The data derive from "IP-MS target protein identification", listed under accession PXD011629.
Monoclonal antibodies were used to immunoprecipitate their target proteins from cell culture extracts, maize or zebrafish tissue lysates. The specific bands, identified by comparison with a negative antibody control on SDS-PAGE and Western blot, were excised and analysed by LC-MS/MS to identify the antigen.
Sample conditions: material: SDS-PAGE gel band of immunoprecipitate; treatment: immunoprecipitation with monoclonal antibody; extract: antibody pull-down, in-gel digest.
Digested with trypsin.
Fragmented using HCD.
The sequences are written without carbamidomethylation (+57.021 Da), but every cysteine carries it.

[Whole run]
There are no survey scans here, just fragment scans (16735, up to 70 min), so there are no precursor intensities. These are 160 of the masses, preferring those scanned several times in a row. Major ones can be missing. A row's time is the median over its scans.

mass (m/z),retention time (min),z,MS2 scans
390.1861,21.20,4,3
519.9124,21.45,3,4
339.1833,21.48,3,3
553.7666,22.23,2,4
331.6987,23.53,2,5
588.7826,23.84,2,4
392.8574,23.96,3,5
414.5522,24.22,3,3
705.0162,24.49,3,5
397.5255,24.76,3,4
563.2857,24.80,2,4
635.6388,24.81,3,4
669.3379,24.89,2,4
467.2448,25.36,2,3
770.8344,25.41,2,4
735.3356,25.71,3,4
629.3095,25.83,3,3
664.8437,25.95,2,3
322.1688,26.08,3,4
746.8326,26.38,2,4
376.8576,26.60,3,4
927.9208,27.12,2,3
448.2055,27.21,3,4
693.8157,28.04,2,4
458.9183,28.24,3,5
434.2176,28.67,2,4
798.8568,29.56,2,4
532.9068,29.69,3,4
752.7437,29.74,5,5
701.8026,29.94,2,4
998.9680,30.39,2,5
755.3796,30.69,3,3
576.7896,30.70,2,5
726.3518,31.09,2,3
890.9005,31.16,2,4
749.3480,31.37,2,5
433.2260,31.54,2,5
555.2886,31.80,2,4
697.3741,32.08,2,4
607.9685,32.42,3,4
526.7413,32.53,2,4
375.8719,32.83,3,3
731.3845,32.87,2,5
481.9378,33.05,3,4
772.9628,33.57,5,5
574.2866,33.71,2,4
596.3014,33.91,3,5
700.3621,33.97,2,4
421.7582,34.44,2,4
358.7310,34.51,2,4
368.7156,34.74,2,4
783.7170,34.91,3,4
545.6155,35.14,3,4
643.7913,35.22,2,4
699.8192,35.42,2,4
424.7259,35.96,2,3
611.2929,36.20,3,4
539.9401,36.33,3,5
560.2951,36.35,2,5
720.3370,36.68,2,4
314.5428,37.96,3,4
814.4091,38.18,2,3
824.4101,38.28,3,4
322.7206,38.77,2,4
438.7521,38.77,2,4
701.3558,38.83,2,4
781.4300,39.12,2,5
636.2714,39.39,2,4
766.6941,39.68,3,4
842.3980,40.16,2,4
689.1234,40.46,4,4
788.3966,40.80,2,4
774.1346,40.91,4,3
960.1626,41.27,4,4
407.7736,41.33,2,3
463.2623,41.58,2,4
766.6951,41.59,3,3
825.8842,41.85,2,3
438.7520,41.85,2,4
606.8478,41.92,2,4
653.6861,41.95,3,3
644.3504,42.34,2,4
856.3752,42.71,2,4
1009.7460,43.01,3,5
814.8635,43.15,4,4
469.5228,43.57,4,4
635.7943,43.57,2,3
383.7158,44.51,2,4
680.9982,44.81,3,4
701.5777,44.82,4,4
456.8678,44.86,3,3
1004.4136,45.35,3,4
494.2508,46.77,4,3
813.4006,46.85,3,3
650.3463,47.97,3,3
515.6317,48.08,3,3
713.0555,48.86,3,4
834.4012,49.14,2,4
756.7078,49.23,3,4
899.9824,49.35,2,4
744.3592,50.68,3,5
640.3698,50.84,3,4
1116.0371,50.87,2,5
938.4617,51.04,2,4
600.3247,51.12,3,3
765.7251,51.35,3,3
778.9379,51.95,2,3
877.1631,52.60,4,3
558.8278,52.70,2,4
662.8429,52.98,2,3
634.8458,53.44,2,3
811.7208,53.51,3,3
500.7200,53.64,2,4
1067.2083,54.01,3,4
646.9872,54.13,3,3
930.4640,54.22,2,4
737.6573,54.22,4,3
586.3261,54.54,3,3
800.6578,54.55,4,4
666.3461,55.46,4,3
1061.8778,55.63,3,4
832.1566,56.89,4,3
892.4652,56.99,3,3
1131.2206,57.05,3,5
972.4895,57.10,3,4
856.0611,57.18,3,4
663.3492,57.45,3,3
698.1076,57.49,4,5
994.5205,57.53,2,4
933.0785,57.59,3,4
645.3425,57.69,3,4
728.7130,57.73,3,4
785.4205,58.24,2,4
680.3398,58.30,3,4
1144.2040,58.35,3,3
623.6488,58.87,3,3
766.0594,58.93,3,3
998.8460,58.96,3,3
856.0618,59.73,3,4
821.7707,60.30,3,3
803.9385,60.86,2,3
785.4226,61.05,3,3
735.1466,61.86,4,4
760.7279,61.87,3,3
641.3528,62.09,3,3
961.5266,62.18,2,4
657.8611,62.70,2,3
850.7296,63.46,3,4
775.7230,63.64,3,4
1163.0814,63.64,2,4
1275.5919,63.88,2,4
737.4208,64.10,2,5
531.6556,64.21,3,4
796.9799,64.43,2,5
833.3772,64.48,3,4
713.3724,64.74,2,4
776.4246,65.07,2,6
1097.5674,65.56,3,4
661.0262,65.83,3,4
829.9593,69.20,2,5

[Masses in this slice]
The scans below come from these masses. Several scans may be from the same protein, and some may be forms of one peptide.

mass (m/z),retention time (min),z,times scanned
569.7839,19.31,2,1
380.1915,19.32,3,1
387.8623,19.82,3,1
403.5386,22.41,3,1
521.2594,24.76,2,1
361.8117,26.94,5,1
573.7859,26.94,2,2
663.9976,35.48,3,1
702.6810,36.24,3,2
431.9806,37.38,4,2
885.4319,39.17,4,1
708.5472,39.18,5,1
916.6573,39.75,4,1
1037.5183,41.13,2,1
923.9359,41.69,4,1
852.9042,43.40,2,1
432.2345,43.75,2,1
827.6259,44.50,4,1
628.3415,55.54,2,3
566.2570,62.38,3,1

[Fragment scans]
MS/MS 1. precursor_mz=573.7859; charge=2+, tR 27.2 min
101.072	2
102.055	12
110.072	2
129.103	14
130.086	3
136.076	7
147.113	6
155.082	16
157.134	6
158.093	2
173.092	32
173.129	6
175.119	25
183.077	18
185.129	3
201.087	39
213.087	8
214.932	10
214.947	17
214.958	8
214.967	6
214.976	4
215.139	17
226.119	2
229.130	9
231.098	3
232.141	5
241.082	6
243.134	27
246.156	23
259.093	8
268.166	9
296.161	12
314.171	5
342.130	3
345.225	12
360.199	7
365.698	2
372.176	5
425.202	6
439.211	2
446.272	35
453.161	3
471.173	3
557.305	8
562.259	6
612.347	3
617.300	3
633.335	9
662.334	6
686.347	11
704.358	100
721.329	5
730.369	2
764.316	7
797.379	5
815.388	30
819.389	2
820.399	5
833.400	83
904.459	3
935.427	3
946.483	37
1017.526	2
Ions assigned: a1 102.055 | internal AL-CO 157.134 | y1-NH3 158.093 | a2 173.092 | y1 175.119 | b2-H2O 183.077 | internal AL 185.129 | b2 201.087 | internal ET-H2O 213.087 | internal LE-CO 215.139 | y2-NH3 229.130 | internal ET 231.098 | internal EE-H2O 241.082 | internal LE 243.134 | y2 246.156 | internal EE 259.093 | b3-H2O 296.161 | b3 314.171 | y3 345.225 | internal LEE 372.176 | b4-H2O 425.202 | y4 446.272 | y5-H2O 557.305 | y6-H2O 686.347 | y6 704.358 | y7-H2O 815.388 | y7 833.400 | y8 946.483 | y9 1017.526
Putative peptide: EALEEETVAR (confident, 99%)

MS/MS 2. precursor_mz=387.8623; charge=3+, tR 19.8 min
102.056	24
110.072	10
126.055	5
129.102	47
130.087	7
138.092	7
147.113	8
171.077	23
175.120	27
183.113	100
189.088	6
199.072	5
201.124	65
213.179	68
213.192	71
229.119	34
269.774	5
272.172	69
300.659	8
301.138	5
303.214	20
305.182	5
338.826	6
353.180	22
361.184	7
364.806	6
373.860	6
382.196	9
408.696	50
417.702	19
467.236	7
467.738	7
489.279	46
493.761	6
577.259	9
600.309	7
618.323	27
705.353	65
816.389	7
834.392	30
Ions assigned: a1 102.056 | y1-H2O 129.102 | y1-NH3 130.087 | y1 147.113 | a2 201.124 | b2 229.119 | y5-H2O++ 300.659 | y2 303.214 | y6++ 353.180 | y7-H2O++ 408.696 | y7++ 417.702 | y8++ 467.236 | y8++ iso1 467.738 | y4 489.279 | y5-H2O 600.309 | y5 618.323 | y6 705.353 | y7-H2O 816.389 | y7 834.392
Putative peptide: EVVESEGERK (confident, 99%)

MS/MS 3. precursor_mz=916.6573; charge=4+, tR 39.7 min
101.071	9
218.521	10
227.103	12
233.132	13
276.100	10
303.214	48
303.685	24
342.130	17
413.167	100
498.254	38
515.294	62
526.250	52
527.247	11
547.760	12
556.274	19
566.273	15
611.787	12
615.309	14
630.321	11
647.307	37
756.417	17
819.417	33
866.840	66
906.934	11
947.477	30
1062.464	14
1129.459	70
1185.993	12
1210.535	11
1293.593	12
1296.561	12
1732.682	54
Ions assigned: imm Q 101.071 | internal PE 227.103 | a2 233.132 | internal QM[Oxidation] 276.100 | y2 303.214 | internal PED 342.130 | internal PEDA 413.167 | y4 515.294 | internal PEDAI 526.250 | b10++ 547.760 | b5 566.273 | b11++ 611.787 | y5 630.321 | b12++ 647.307 | b8 819.417 | y15++ 866.840 | b9 947.477 | y20++ 1129.459 | y21++ 1185.993 | b12 1293.593 | y15 1732.682
Putative peptide: M[Oxidation]LPHAPGVQM[Oxidation]QAIPEDAIPEESGDEDEDDPDKR (probable, 90%)

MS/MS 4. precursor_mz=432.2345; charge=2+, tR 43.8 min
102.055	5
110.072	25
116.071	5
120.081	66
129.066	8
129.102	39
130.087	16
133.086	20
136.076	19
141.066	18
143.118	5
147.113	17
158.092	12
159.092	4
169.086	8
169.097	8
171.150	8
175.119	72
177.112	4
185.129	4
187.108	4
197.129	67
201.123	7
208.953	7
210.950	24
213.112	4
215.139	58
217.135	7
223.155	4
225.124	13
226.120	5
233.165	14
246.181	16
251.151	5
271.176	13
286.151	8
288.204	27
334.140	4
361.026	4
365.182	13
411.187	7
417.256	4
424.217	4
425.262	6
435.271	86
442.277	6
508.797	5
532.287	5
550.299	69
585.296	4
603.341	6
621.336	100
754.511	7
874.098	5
Ions assigned: a1 102.055 | imm F 120.081 | y1-NH3 158.092 | y1 175.119 | internal LA 185.129 | a2 215.139 | b2-H2O 225.124 | y2-NH3 271.176 | y2 288.204 | internal ADF 334.140 | b4-H2O 411.187 | y3 435.271 | y4-H2O 532.287 | y4 550.299 | y5 621.336
Putative peptide: ELADFIR (probable, 95%)

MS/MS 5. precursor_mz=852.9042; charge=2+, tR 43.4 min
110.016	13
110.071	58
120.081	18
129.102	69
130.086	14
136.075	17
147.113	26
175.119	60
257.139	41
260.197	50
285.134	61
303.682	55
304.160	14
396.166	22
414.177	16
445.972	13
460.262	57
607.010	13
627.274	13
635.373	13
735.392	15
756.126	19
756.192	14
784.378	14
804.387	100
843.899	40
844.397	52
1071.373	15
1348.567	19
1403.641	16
Ions assigned: imm H 110.071 | imm F 120.081 | y1 175.119 | a2 257.139 | b2 285.134 | y2 304.160 | b3-H2O 396.166 | b3 414.177 | y3 460.262 | y12++ 784.378 | parent-H2O++ 843.899 | parent-NH3++ 844.397 | y11-NH3 1403.641
Putative peptide: HFEELETIMDRER (confident, 99%)

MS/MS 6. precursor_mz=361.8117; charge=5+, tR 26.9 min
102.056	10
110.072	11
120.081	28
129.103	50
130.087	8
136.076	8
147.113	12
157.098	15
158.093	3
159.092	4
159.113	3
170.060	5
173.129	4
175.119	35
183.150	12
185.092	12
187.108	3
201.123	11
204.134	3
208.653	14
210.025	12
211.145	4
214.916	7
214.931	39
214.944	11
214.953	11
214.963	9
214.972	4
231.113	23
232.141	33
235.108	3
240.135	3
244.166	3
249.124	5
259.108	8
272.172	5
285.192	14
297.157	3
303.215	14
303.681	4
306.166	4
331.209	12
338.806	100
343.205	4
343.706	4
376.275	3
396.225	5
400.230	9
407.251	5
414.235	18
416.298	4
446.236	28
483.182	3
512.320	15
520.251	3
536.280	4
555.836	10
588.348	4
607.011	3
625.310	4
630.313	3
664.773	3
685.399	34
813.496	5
Ions assigned: imm E 102.056 | y1-NH3 158.093 | y1 175.119 | y3++ 208.653 | b3 285.192 | y2 303.215 | y6++ 343.205 | b4-H2O 396.225 | y7++ 407.251 | b4 414.235 | y3 416.298 | y9++ 512.320 | y10++ 555.836 | y5 588.348 | y6 685.399 | y7 813.496
Putative peptide: KGVEPSPSPIKPGDIKR (confident, 99%)

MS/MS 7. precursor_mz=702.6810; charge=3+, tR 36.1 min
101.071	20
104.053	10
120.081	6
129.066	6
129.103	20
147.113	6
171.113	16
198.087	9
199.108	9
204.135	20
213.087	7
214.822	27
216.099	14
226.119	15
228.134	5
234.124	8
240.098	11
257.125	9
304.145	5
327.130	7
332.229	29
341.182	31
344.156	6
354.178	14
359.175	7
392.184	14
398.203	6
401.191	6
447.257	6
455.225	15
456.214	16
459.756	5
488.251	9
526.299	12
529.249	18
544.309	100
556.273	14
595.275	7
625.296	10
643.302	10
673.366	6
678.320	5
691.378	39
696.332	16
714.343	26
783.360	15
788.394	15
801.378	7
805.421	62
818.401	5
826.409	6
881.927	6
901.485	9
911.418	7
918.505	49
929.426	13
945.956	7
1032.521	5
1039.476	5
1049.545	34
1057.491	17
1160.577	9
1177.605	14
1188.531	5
Ions assigned: imm Q 101.071 | imm M 104.053 | imm F 120.081 | y1-H2O 129.103 | y1 147.113 | a2 171.113 | internal SQ-H2O 198.087 | b2 199.108 | y2 204.135 | internal PD 213.087 | internal SQ 216.099 | internal PQ 226.119 | internal LN 228.134 | internal QQ 257.125 | y3 332.229 | internal PDK 341.182 | internal SQQ 344.156 | internal PQQ 354.178 | internal MLN 359.175 | internal PDKG 398.203 | y4 447.257 | b4 455.225 | y8++ 459.756 | internal FPDK 488.251 | y5-H2O 526.299 | y5 544.309 | b5 556.273 | b6-H2O 625.296 | b6 643.302 | y6-H2O 673.366 | y6 691.378 | b7-H2O 696.332 | b7 714.343 | b8-H2O 783.360 | y7-NH3 788.394 | b8 801.378 | y7 805.421 | y15++ 826.409 | y16-NH3++ 881.927 | y8-NH3 901.485 | b9-H2O 911.418 | y8 918.505 | b9 929.426 | y17-NH3++ 945.956 | y9-NH3 1032.521 | b10-H2O 1039.476 | y9 1049.545 | b10 1057.491 | y10-NH3 1160.577 | y10 1177.605 | b11 1188.531
Putative peptide: TPQQTSASQQMLNFPDKGK (probable, 90%) or PTQQTSASQQMLNFPDKGK (unlikely, 10%)
The order of two neighbouring residues is in doubt.

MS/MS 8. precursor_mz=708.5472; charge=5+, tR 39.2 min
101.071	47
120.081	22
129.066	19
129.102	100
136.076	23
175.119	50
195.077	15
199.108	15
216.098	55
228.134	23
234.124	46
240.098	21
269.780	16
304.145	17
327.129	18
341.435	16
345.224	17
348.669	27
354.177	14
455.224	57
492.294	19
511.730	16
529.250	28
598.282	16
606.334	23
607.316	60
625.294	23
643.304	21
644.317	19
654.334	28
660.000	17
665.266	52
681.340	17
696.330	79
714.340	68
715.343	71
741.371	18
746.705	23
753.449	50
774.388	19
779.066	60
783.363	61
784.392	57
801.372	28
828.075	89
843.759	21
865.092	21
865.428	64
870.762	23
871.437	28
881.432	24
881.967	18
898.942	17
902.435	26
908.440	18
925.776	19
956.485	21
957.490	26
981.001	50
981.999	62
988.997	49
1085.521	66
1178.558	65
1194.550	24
Compared with scan 7, the neutral mass is about 1432.68 Da heavier. Recurring here: that scan's b2, b4, b6, b7 and b8.
Ions assigned: imm Q 101.071 | imm F 120.081 | y1 175.119 | b2 199.108 | y3 345.224 | internal PQQ 354.177 | b4 455.224 | y4 492.294 | y5 606.334 | b6-H2O 625.294 | b6 643.304 | y17+++ 654.334 | b7-H2O 696.330 | b7 714.340 | y19+++ 741.371 | y20+++ 779.066 | b8-H2O 783.363 | b8 801.372 | y21+++ 828.075 | y7 865.428 | y22+++ 870.762 | y17++ 981.001 | y10 1178.558
Putative peptide: TPQQTSASQQM[Oxidation]LNFPDKGKEKPTDMQNFGLR (likely, 75%) or TPQQTSASQQMLNFPDKGKEKPTDM[Oxidation]QNFGLR (unlikely, 25%)
Positional isomers that this scan does not fully resolve.

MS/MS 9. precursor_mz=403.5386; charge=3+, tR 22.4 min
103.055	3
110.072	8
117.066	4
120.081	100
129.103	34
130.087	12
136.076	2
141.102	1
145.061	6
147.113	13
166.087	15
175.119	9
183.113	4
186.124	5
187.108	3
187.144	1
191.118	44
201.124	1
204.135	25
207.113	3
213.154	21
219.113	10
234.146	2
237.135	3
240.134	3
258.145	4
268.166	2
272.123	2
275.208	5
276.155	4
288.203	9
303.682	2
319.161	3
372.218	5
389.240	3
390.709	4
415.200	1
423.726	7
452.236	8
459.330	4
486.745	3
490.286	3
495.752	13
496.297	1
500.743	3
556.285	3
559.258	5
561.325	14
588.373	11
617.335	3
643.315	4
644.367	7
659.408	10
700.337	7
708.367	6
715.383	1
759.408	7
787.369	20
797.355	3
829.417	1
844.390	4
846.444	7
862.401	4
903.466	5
Ions assigned: internal SG-CO 117.066 | imm F 120.081 | y1-H2O 129.103 | y1-NH3 130.087 | internal SG 145.061 | y1 147.113 | y2-H2O 186.124 | y2-NH3 187.108 | a2 191.118 | y2 204.135 | b2 219.113 | y3 319.161 | y8++ 423.726 | y9++ 452.236 | y10-H2O++ 486.745 | y10++ 495.752 | y7 759.408 | y8-NH3 829.417 | y8 846.444 | y9 903.466
Putative peptide: AFSGSGNRLDGK (confident, 99%)

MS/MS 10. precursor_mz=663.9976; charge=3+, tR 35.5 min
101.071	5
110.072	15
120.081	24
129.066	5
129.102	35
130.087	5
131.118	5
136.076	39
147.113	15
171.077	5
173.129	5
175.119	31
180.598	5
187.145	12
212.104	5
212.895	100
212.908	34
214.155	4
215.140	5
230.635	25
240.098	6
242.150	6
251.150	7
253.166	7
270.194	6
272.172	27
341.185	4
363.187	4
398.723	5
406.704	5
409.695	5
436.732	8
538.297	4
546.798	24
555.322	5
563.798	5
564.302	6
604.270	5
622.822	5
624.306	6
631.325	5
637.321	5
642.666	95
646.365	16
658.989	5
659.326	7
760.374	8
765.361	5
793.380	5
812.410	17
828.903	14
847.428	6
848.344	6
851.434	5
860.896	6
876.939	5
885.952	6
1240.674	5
Ions assigned: imm H 110.072 | imm F 120.081 | y1 175.119 | y3++ 230.635 | b2-NH3 253.166 | b2 270.194 | b6++ 406.704 | y6-NH3++ 409.695 | parent-CH4SO+++ 642.666 | b6 812.410 | y13-CH4SO++ 828.903 | y13++ 860.896
Putative peptide: LRHFEELETIM[Oxidation]DRER (probable, 90%)

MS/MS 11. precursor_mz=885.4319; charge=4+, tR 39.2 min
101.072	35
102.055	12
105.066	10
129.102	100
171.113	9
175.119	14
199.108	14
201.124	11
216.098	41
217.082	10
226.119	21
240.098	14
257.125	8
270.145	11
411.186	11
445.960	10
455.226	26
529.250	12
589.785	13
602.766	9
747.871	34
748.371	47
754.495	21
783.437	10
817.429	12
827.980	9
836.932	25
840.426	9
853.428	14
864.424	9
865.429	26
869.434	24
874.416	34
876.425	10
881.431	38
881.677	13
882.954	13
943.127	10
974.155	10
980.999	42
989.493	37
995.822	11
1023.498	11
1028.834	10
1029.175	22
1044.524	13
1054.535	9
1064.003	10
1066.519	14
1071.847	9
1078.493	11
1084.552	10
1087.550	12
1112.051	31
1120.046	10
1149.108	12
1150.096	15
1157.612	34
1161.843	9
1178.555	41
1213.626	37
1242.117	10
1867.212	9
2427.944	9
Ions assigned: imm Q 101.072 | imm E 102.055 | a2 171.113 | y1 175.119 | b2 199.108 | b4 455.226 | y10++ 589.785 | y7 865.429 | parent-CH4SO++++ 869.434 | y17++ 980.999 | y27+++ 1028.834 | y27+++ iso1 1029.175 | y18++ 1054.535 | y10 1178.555
Putative peptide: TPQQTSASQQM[Oxidation]LNFPDKGKEKPTDMQNFGLR (possible, 60%)

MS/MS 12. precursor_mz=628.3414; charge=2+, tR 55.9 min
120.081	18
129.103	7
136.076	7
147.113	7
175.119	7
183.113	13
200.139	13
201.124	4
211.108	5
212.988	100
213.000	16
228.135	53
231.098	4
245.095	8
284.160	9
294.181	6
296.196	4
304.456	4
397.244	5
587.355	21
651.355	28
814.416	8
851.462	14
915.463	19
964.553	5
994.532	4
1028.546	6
Ions assigned: imm F 120.081 | y1-H2O 129.103 | imm Y 136.076 | y1 147.113 | a2 200.139 | b2-NH3 211.108 | b2 228.135 | internal PM[Oxidation] 245.095 | y2 294.181 | y5-CH4SO 587.355 | y5 651.355 | y6 814.416 | y7-CH4SO 851.462 | y7 915.463 | y8-CH4SO 964.553 | y8 1028.546
Putative peptide: LNITYPM[Oxidation]LFK (confident, 99%)

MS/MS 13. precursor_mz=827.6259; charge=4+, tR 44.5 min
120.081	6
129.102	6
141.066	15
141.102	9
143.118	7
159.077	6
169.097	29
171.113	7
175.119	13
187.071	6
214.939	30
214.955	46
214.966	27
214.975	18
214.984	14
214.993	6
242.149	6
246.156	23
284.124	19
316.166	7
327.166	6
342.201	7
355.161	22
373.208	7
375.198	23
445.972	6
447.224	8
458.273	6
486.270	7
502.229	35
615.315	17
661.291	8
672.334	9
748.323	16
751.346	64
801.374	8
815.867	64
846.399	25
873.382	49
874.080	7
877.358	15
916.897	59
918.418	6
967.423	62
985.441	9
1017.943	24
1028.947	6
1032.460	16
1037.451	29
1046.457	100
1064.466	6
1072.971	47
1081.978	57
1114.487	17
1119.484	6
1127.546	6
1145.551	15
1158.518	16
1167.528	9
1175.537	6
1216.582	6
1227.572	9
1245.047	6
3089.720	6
Ions assigned: imm F 120.081 | internal PA-CO 141.102 | internal GL-CO 143.118 | a2 159.077 | internal PA 169.097 | internal GL 171.113 | y1 175.119 | b2 187.071 | internal GIA 242.149 | y2 246.156 | b3 284.124 | internal PAF 316.166 | a4 327.166 | b4 355.161 | y3 375.198 | internal FGLE 447.224 | internal PAFGL 486.270 | b5 502.229 | internal PAFGLE 615.315 | y6 661.291 | b7 672.334 | y7 748.323 | y13++ 751.346 | b8 801.374 | y14++ 815.867 | y15++ 873.382 | y8 877.358 | y16++ 916.897 | y17++ 967.423 | y18++ 1017.943 | b11 1032.460 | y19-H2O++ 1037.451 | y19++ 1046.457 | y20-H2O++ 1072.971 | y20++ 1081.978 | y10 1119.484 | b12-H2O 1127.546 | b12 1145.551 | y22-NH3++ 1158.518 | b13 1216.582 | y24-H2O++ 1245.047
Putative peptide: ADPAFGLESSGIAGTTSDEPERIEESGNDEAR (confident, 98%)

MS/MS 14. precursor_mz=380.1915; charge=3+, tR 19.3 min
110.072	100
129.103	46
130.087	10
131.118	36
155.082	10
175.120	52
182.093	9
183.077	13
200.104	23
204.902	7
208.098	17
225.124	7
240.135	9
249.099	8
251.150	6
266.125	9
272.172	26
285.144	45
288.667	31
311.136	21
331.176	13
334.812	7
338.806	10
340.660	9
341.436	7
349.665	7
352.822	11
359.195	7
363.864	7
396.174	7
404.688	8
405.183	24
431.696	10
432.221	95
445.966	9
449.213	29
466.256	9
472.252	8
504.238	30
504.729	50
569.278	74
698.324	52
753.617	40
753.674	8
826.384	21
Ions assigned: imm H 110.072 | y1 175.120 | internal QA 200.104 | y4-NH3++ 208.098 | b2-NH3 225.124 | internal HGA 266.125 | y5++ 285.144 | y6-H2O++ 340.660 | y6++ 349.665 | y7-H2O++ 404.688 | y7-NH3++ 405.183 | y4 432.221 | y8++ 449.213 | y9-H2O++ 504.238 | y9-NH3++ 504.729 | y5 569.278 | y6 698.324 | y7 826.384
Putative peptide: LQAQEHGAER (confident, 99%)

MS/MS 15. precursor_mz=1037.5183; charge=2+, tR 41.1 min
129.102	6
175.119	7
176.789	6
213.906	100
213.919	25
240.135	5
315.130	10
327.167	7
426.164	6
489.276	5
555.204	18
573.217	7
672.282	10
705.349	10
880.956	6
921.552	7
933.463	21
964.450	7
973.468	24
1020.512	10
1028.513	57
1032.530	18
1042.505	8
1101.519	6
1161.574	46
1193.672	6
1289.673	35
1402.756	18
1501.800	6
Ions assigned: y1-H2O 129.102 | b3 315.130 | b4-H2O 426.164 | y4 489.276 | b5-H2O 555.204 | b5 573.217 | b6 672.282 | y6 705.349 | y8 933.463 | parent-H2O++ 1028.513 | y9 1032.530 | b9 1042.505 | y10 1161.574 | y11 1289.673 | y12 1402.756 | y13 1501.800
Putative peptide: EGQEEVLKEVVESEGERK (confident, 99%)

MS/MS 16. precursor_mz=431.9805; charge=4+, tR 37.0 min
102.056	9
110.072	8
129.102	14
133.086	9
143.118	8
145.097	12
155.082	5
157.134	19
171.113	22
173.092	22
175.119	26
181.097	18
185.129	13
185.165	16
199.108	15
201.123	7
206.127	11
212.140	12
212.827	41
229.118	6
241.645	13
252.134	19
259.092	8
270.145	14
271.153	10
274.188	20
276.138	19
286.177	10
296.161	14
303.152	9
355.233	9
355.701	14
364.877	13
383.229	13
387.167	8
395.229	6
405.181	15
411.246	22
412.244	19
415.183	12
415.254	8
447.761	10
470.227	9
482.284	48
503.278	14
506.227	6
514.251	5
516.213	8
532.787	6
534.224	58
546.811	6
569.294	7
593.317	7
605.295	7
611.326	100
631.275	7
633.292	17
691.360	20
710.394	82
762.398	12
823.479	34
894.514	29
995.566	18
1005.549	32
Ions assigned: imm E 102.056 | imm H 110.072 | internal TA-CO 145.097 | internal TA-H2O 155.082 | internal AL-CO 157.134 | internal PT-CO 171.113 | internal TA 173.092 | y1 175.119 | internal PT-H2O 181.097 | internal AL 185.129 | internal PT 199.108 | internal EV-CO 201.123 | y3++ 206.127 | b2-CH4SO 212.140 | internal EV 229.118 | y4++ 241.645 | internal PTA-H2O 252.134 | internal EE 259.092 | internal PTA 270.145 | y2 274.188 | b2 276.138 | internal TAL 286.177 | y6++ 355.701 | y10+++ 364.877 | internal PTAL 383.229 | b3-H2O 387.167 | b3 405.181 | y3 411.246 | y7++ 412.244 | y8++ 447.761 | b4-CH4SO 470.227 | y4 482.284 | a4 506.227 | b4-H2O 516.213 | b4 534.224 | y10++ 546.811 | b5-CH4SO 569.294 | y5-H2O 593.317 | a5 605.295 | y5 611.326 | b5 633.292 | y6 710.394 | y7 823.479 | y8 894.514 | y9 995.566
Putative peptide: M[Oxidation]KEEVPTALVEAHVR (confident, 99%)

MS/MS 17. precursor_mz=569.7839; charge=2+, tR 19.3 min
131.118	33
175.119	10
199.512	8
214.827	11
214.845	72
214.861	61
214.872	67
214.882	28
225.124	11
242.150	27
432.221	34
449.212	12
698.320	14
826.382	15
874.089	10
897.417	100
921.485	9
Same neutral mass as scan 14, in a different charge state and at about the same time. The peaks in common include scan 14's y1, y4, y6, y7 and y8++.
Ions assigned: y1 175.119 | b2-NH3 225.124 | b2 242.150 | y4 432.221 | y8++ 449.212 | y6 698.320 | y7 826.382 | y8 897.417
Putative peptide: LQAQEHGAER (confident, 99%)

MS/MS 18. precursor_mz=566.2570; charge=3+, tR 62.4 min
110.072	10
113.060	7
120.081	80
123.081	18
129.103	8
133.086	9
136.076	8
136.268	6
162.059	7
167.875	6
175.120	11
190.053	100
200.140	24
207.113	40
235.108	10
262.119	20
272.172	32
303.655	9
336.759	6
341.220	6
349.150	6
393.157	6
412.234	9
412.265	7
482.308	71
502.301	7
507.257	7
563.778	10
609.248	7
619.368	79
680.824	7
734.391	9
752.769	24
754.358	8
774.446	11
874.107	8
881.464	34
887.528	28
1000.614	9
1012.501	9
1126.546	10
Ions assigned: imm H 110.072 | imm F 120.081 | a1 162.059 | y1 175.120 | b1 190.053 | internal FS-CO 207.113 | internal FS 235.108 | internal FN 262.119 | y2 272.172 | internal SFN 349.150 | internal FNM 393.157 | y4 482.308 | y9++ 563.778 | y5 619.368 | y11++ 680.824 | y6 734.391 | y12++ 754.358 | y7 881.464 | y8 1012.501 | y9 1126.546
Putative peptide: [Acetyl]-M[Oxidation]FSFNMFDHPIPR (confident, 99%)

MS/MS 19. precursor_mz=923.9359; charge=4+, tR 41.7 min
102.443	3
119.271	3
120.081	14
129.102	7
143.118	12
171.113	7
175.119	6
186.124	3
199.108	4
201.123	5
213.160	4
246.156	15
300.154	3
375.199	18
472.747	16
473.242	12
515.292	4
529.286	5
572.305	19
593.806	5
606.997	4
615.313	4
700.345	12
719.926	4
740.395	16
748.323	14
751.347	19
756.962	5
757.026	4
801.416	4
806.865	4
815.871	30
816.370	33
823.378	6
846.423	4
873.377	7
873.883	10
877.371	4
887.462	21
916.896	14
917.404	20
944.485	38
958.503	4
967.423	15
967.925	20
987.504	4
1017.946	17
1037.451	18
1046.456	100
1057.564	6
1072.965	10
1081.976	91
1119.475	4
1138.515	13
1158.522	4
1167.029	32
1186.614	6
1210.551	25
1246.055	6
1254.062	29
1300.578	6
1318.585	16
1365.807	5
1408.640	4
Against scan 13, this peptide measures about 385.24 Da heavier. Shared peaks include that scan's y13++, y14++, y15++, y16++, y17++, y18++, y19++ and y20++. Moved by the same mass: scan 13's b2 to 572.305 (b6 here), b4 to 740.395 (b8 here), b5 to 887.462 (b9 here), b7 to 1057.564 (b11 here), b8 to 1186.614 (b12 here).
Ions assigned: imm F 120.081 | internal GL-CO 143.118 | internal GL 171.113 | y1 175.119 | internal GK 186.124 | b2 201.123 | y2 246.156 | internal GLE 300.154 | y3 375.199 | b10++ 472.747 | b11++ 529.286 | b6 572.305 | b12++ 593.806 | internal PAFGLE 615.313 | b15-H2O++ 700.345 | b8 740.395 | y7 748.323 | y13++ 751.347 | b17++ 801.416 | y14-H2O++ 806.865 | y14++ 815.871 | y14++ iso1 816.370 | y15++ 873.377 | y15++ iso1 873.883 | y8 877.371 | b9 887.462 | y16++ 916.896 | y16++ iso1 917.404 | b10 944.485 | y17++ 967.423 | y17++ iso1 967.925 | y18++ 1017.946 | y19-H2O++ 1037.451 | y19++ 1046.456 | b11 1057.564 | y20-H2O++ 1072.965 | y20++ 1081.976 | y21++ 1138.515 | y22-NH3++ 1158.522 | y22++ 1167.029 | b12 1186.614 | y23++ 1210.551 | y24++ 1254.062 | y25++ 1318.585
Putative peptide: VTGKADPAFGLESSGIAGTTSDEPERIEESGNDEAR (confident, 99%)

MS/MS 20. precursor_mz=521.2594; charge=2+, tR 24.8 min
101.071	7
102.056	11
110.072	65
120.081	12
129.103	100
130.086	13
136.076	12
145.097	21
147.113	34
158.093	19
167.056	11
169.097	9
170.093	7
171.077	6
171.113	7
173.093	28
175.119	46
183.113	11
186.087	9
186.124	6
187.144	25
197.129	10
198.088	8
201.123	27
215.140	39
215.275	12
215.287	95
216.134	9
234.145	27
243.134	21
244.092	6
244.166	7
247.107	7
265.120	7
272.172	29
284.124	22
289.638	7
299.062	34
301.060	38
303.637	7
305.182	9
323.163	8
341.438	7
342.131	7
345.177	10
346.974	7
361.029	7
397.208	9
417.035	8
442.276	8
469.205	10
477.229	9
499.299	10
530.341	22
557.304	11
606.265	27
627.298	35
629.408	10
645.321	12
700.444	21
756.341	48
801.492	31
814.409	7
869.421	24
Ions assigned: imm E 102.056 | y1-H2O 129.103 | y1-NH3 130.086 | imm Y 136.076 | a2 145.097 | y1 147.113 | b2 173.093 | y2-H2O 216.134 | y2 234.145 | y3 397.208 | y8-NH3++ 477.229 | y5 627.298 | y6 756.341 | y7 869.421
Putative peptide: ATIEETYSK (confident, 99%)

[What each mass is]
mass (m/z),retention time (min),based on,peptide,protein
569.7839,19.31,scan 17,LQAQEHGAER,RABEP2
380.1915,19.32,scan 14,LQAQEHGAER,RABEP2
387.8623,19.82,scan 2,EVVESEGERK,SMARCC2
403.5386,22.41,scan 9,AFSGSGNRLDGK,UFD1
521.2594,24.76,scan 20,ATIEETYSK,FCHO1
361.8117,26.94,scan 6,KGVEPSPSPIKPGDIKR,UFD1
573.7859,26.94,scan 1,EALEEETVAR,RABEP2
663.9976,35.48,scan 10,LRHFEELETIM[Oxidation]DRER,SMARCC2
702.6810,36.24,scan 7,TPQQTSASQQMLNFPDKGK,SMARCC2
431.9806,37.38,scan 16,M[Oxidation]KEEVPTALVEAHVR,SMARCC2
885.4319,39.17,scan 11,TPQQTSASQQM[Oxidation]LNFPDKGKEKPTDMQNFGLR (uncertain),"SMARCC2, if the peptide is right"
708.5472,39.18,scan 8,TPQQTSASQQM[Oxidation]LNFPDKGKEKPTDMQNFGLR (site uncertain),SMARCC2
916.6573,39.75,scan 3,M[Oxidation]LPHAPGVQM[Oxidation]QAIPEDAIPEESGDEDEDDPDKR,HDAC1
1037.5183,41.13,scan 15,EGQEEVLKEVVESEGERK,SMARCC2
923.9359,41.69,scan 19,VTGKADPAFGLESSGIAGTTSDEPERIEESGNDEAR,SMARCC2
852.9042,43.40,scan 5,HFEELETIMDRER,SMARCC2
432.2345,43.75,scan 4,ELADFIR,FCHO1
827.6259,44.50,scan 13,ADPAFGLESSGIAGTTSDEPERIEESGNDEAR,SMARCC2
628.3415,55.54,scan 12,LNITYPM[Oxidation]LFK,UFD1
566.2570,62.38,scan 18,[Acetyl]-M[Oxidation]FSFNMFDHPIPR,UFD1

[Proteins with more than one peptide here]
- Scans 1, 14 and 17: 2 peptides of Rab GTPase-binding effector protein 2 (RABEP2, Q9H5N1, Homo sapiens). These scans cover residues 432-441 and 451-460 of its 569 residues.
- Scans 2, 5, 7, 8, 10, 13, 15, 16 and 19: 9 peptides of SWI/SNF complex subunit SMARCC2 (SMARCC2, Q8TAQ2, Homo sapiens). These scans cover residues 548-578, 703-717, 725-760, 829-846 and 903-917 of its 1214 residues. Scan 11 may belong here too.
- Scans 4 and 20: 2 peptides of F-BAR domain only protein 1 (FCHO1, O14526, Homo sapiens). These scans cover residues 32-38 and 41-49 of its 889 residues.
- Scans 6, 9, 12 and 18: 4 peptides of Ubiquitin recognition factor in ER-associated degradation protein 1 (UFD1, Q92890, Homo sapiens). These scans cover residues 1-13, 59-68, 227-238 and 240-256 of its 307 residues.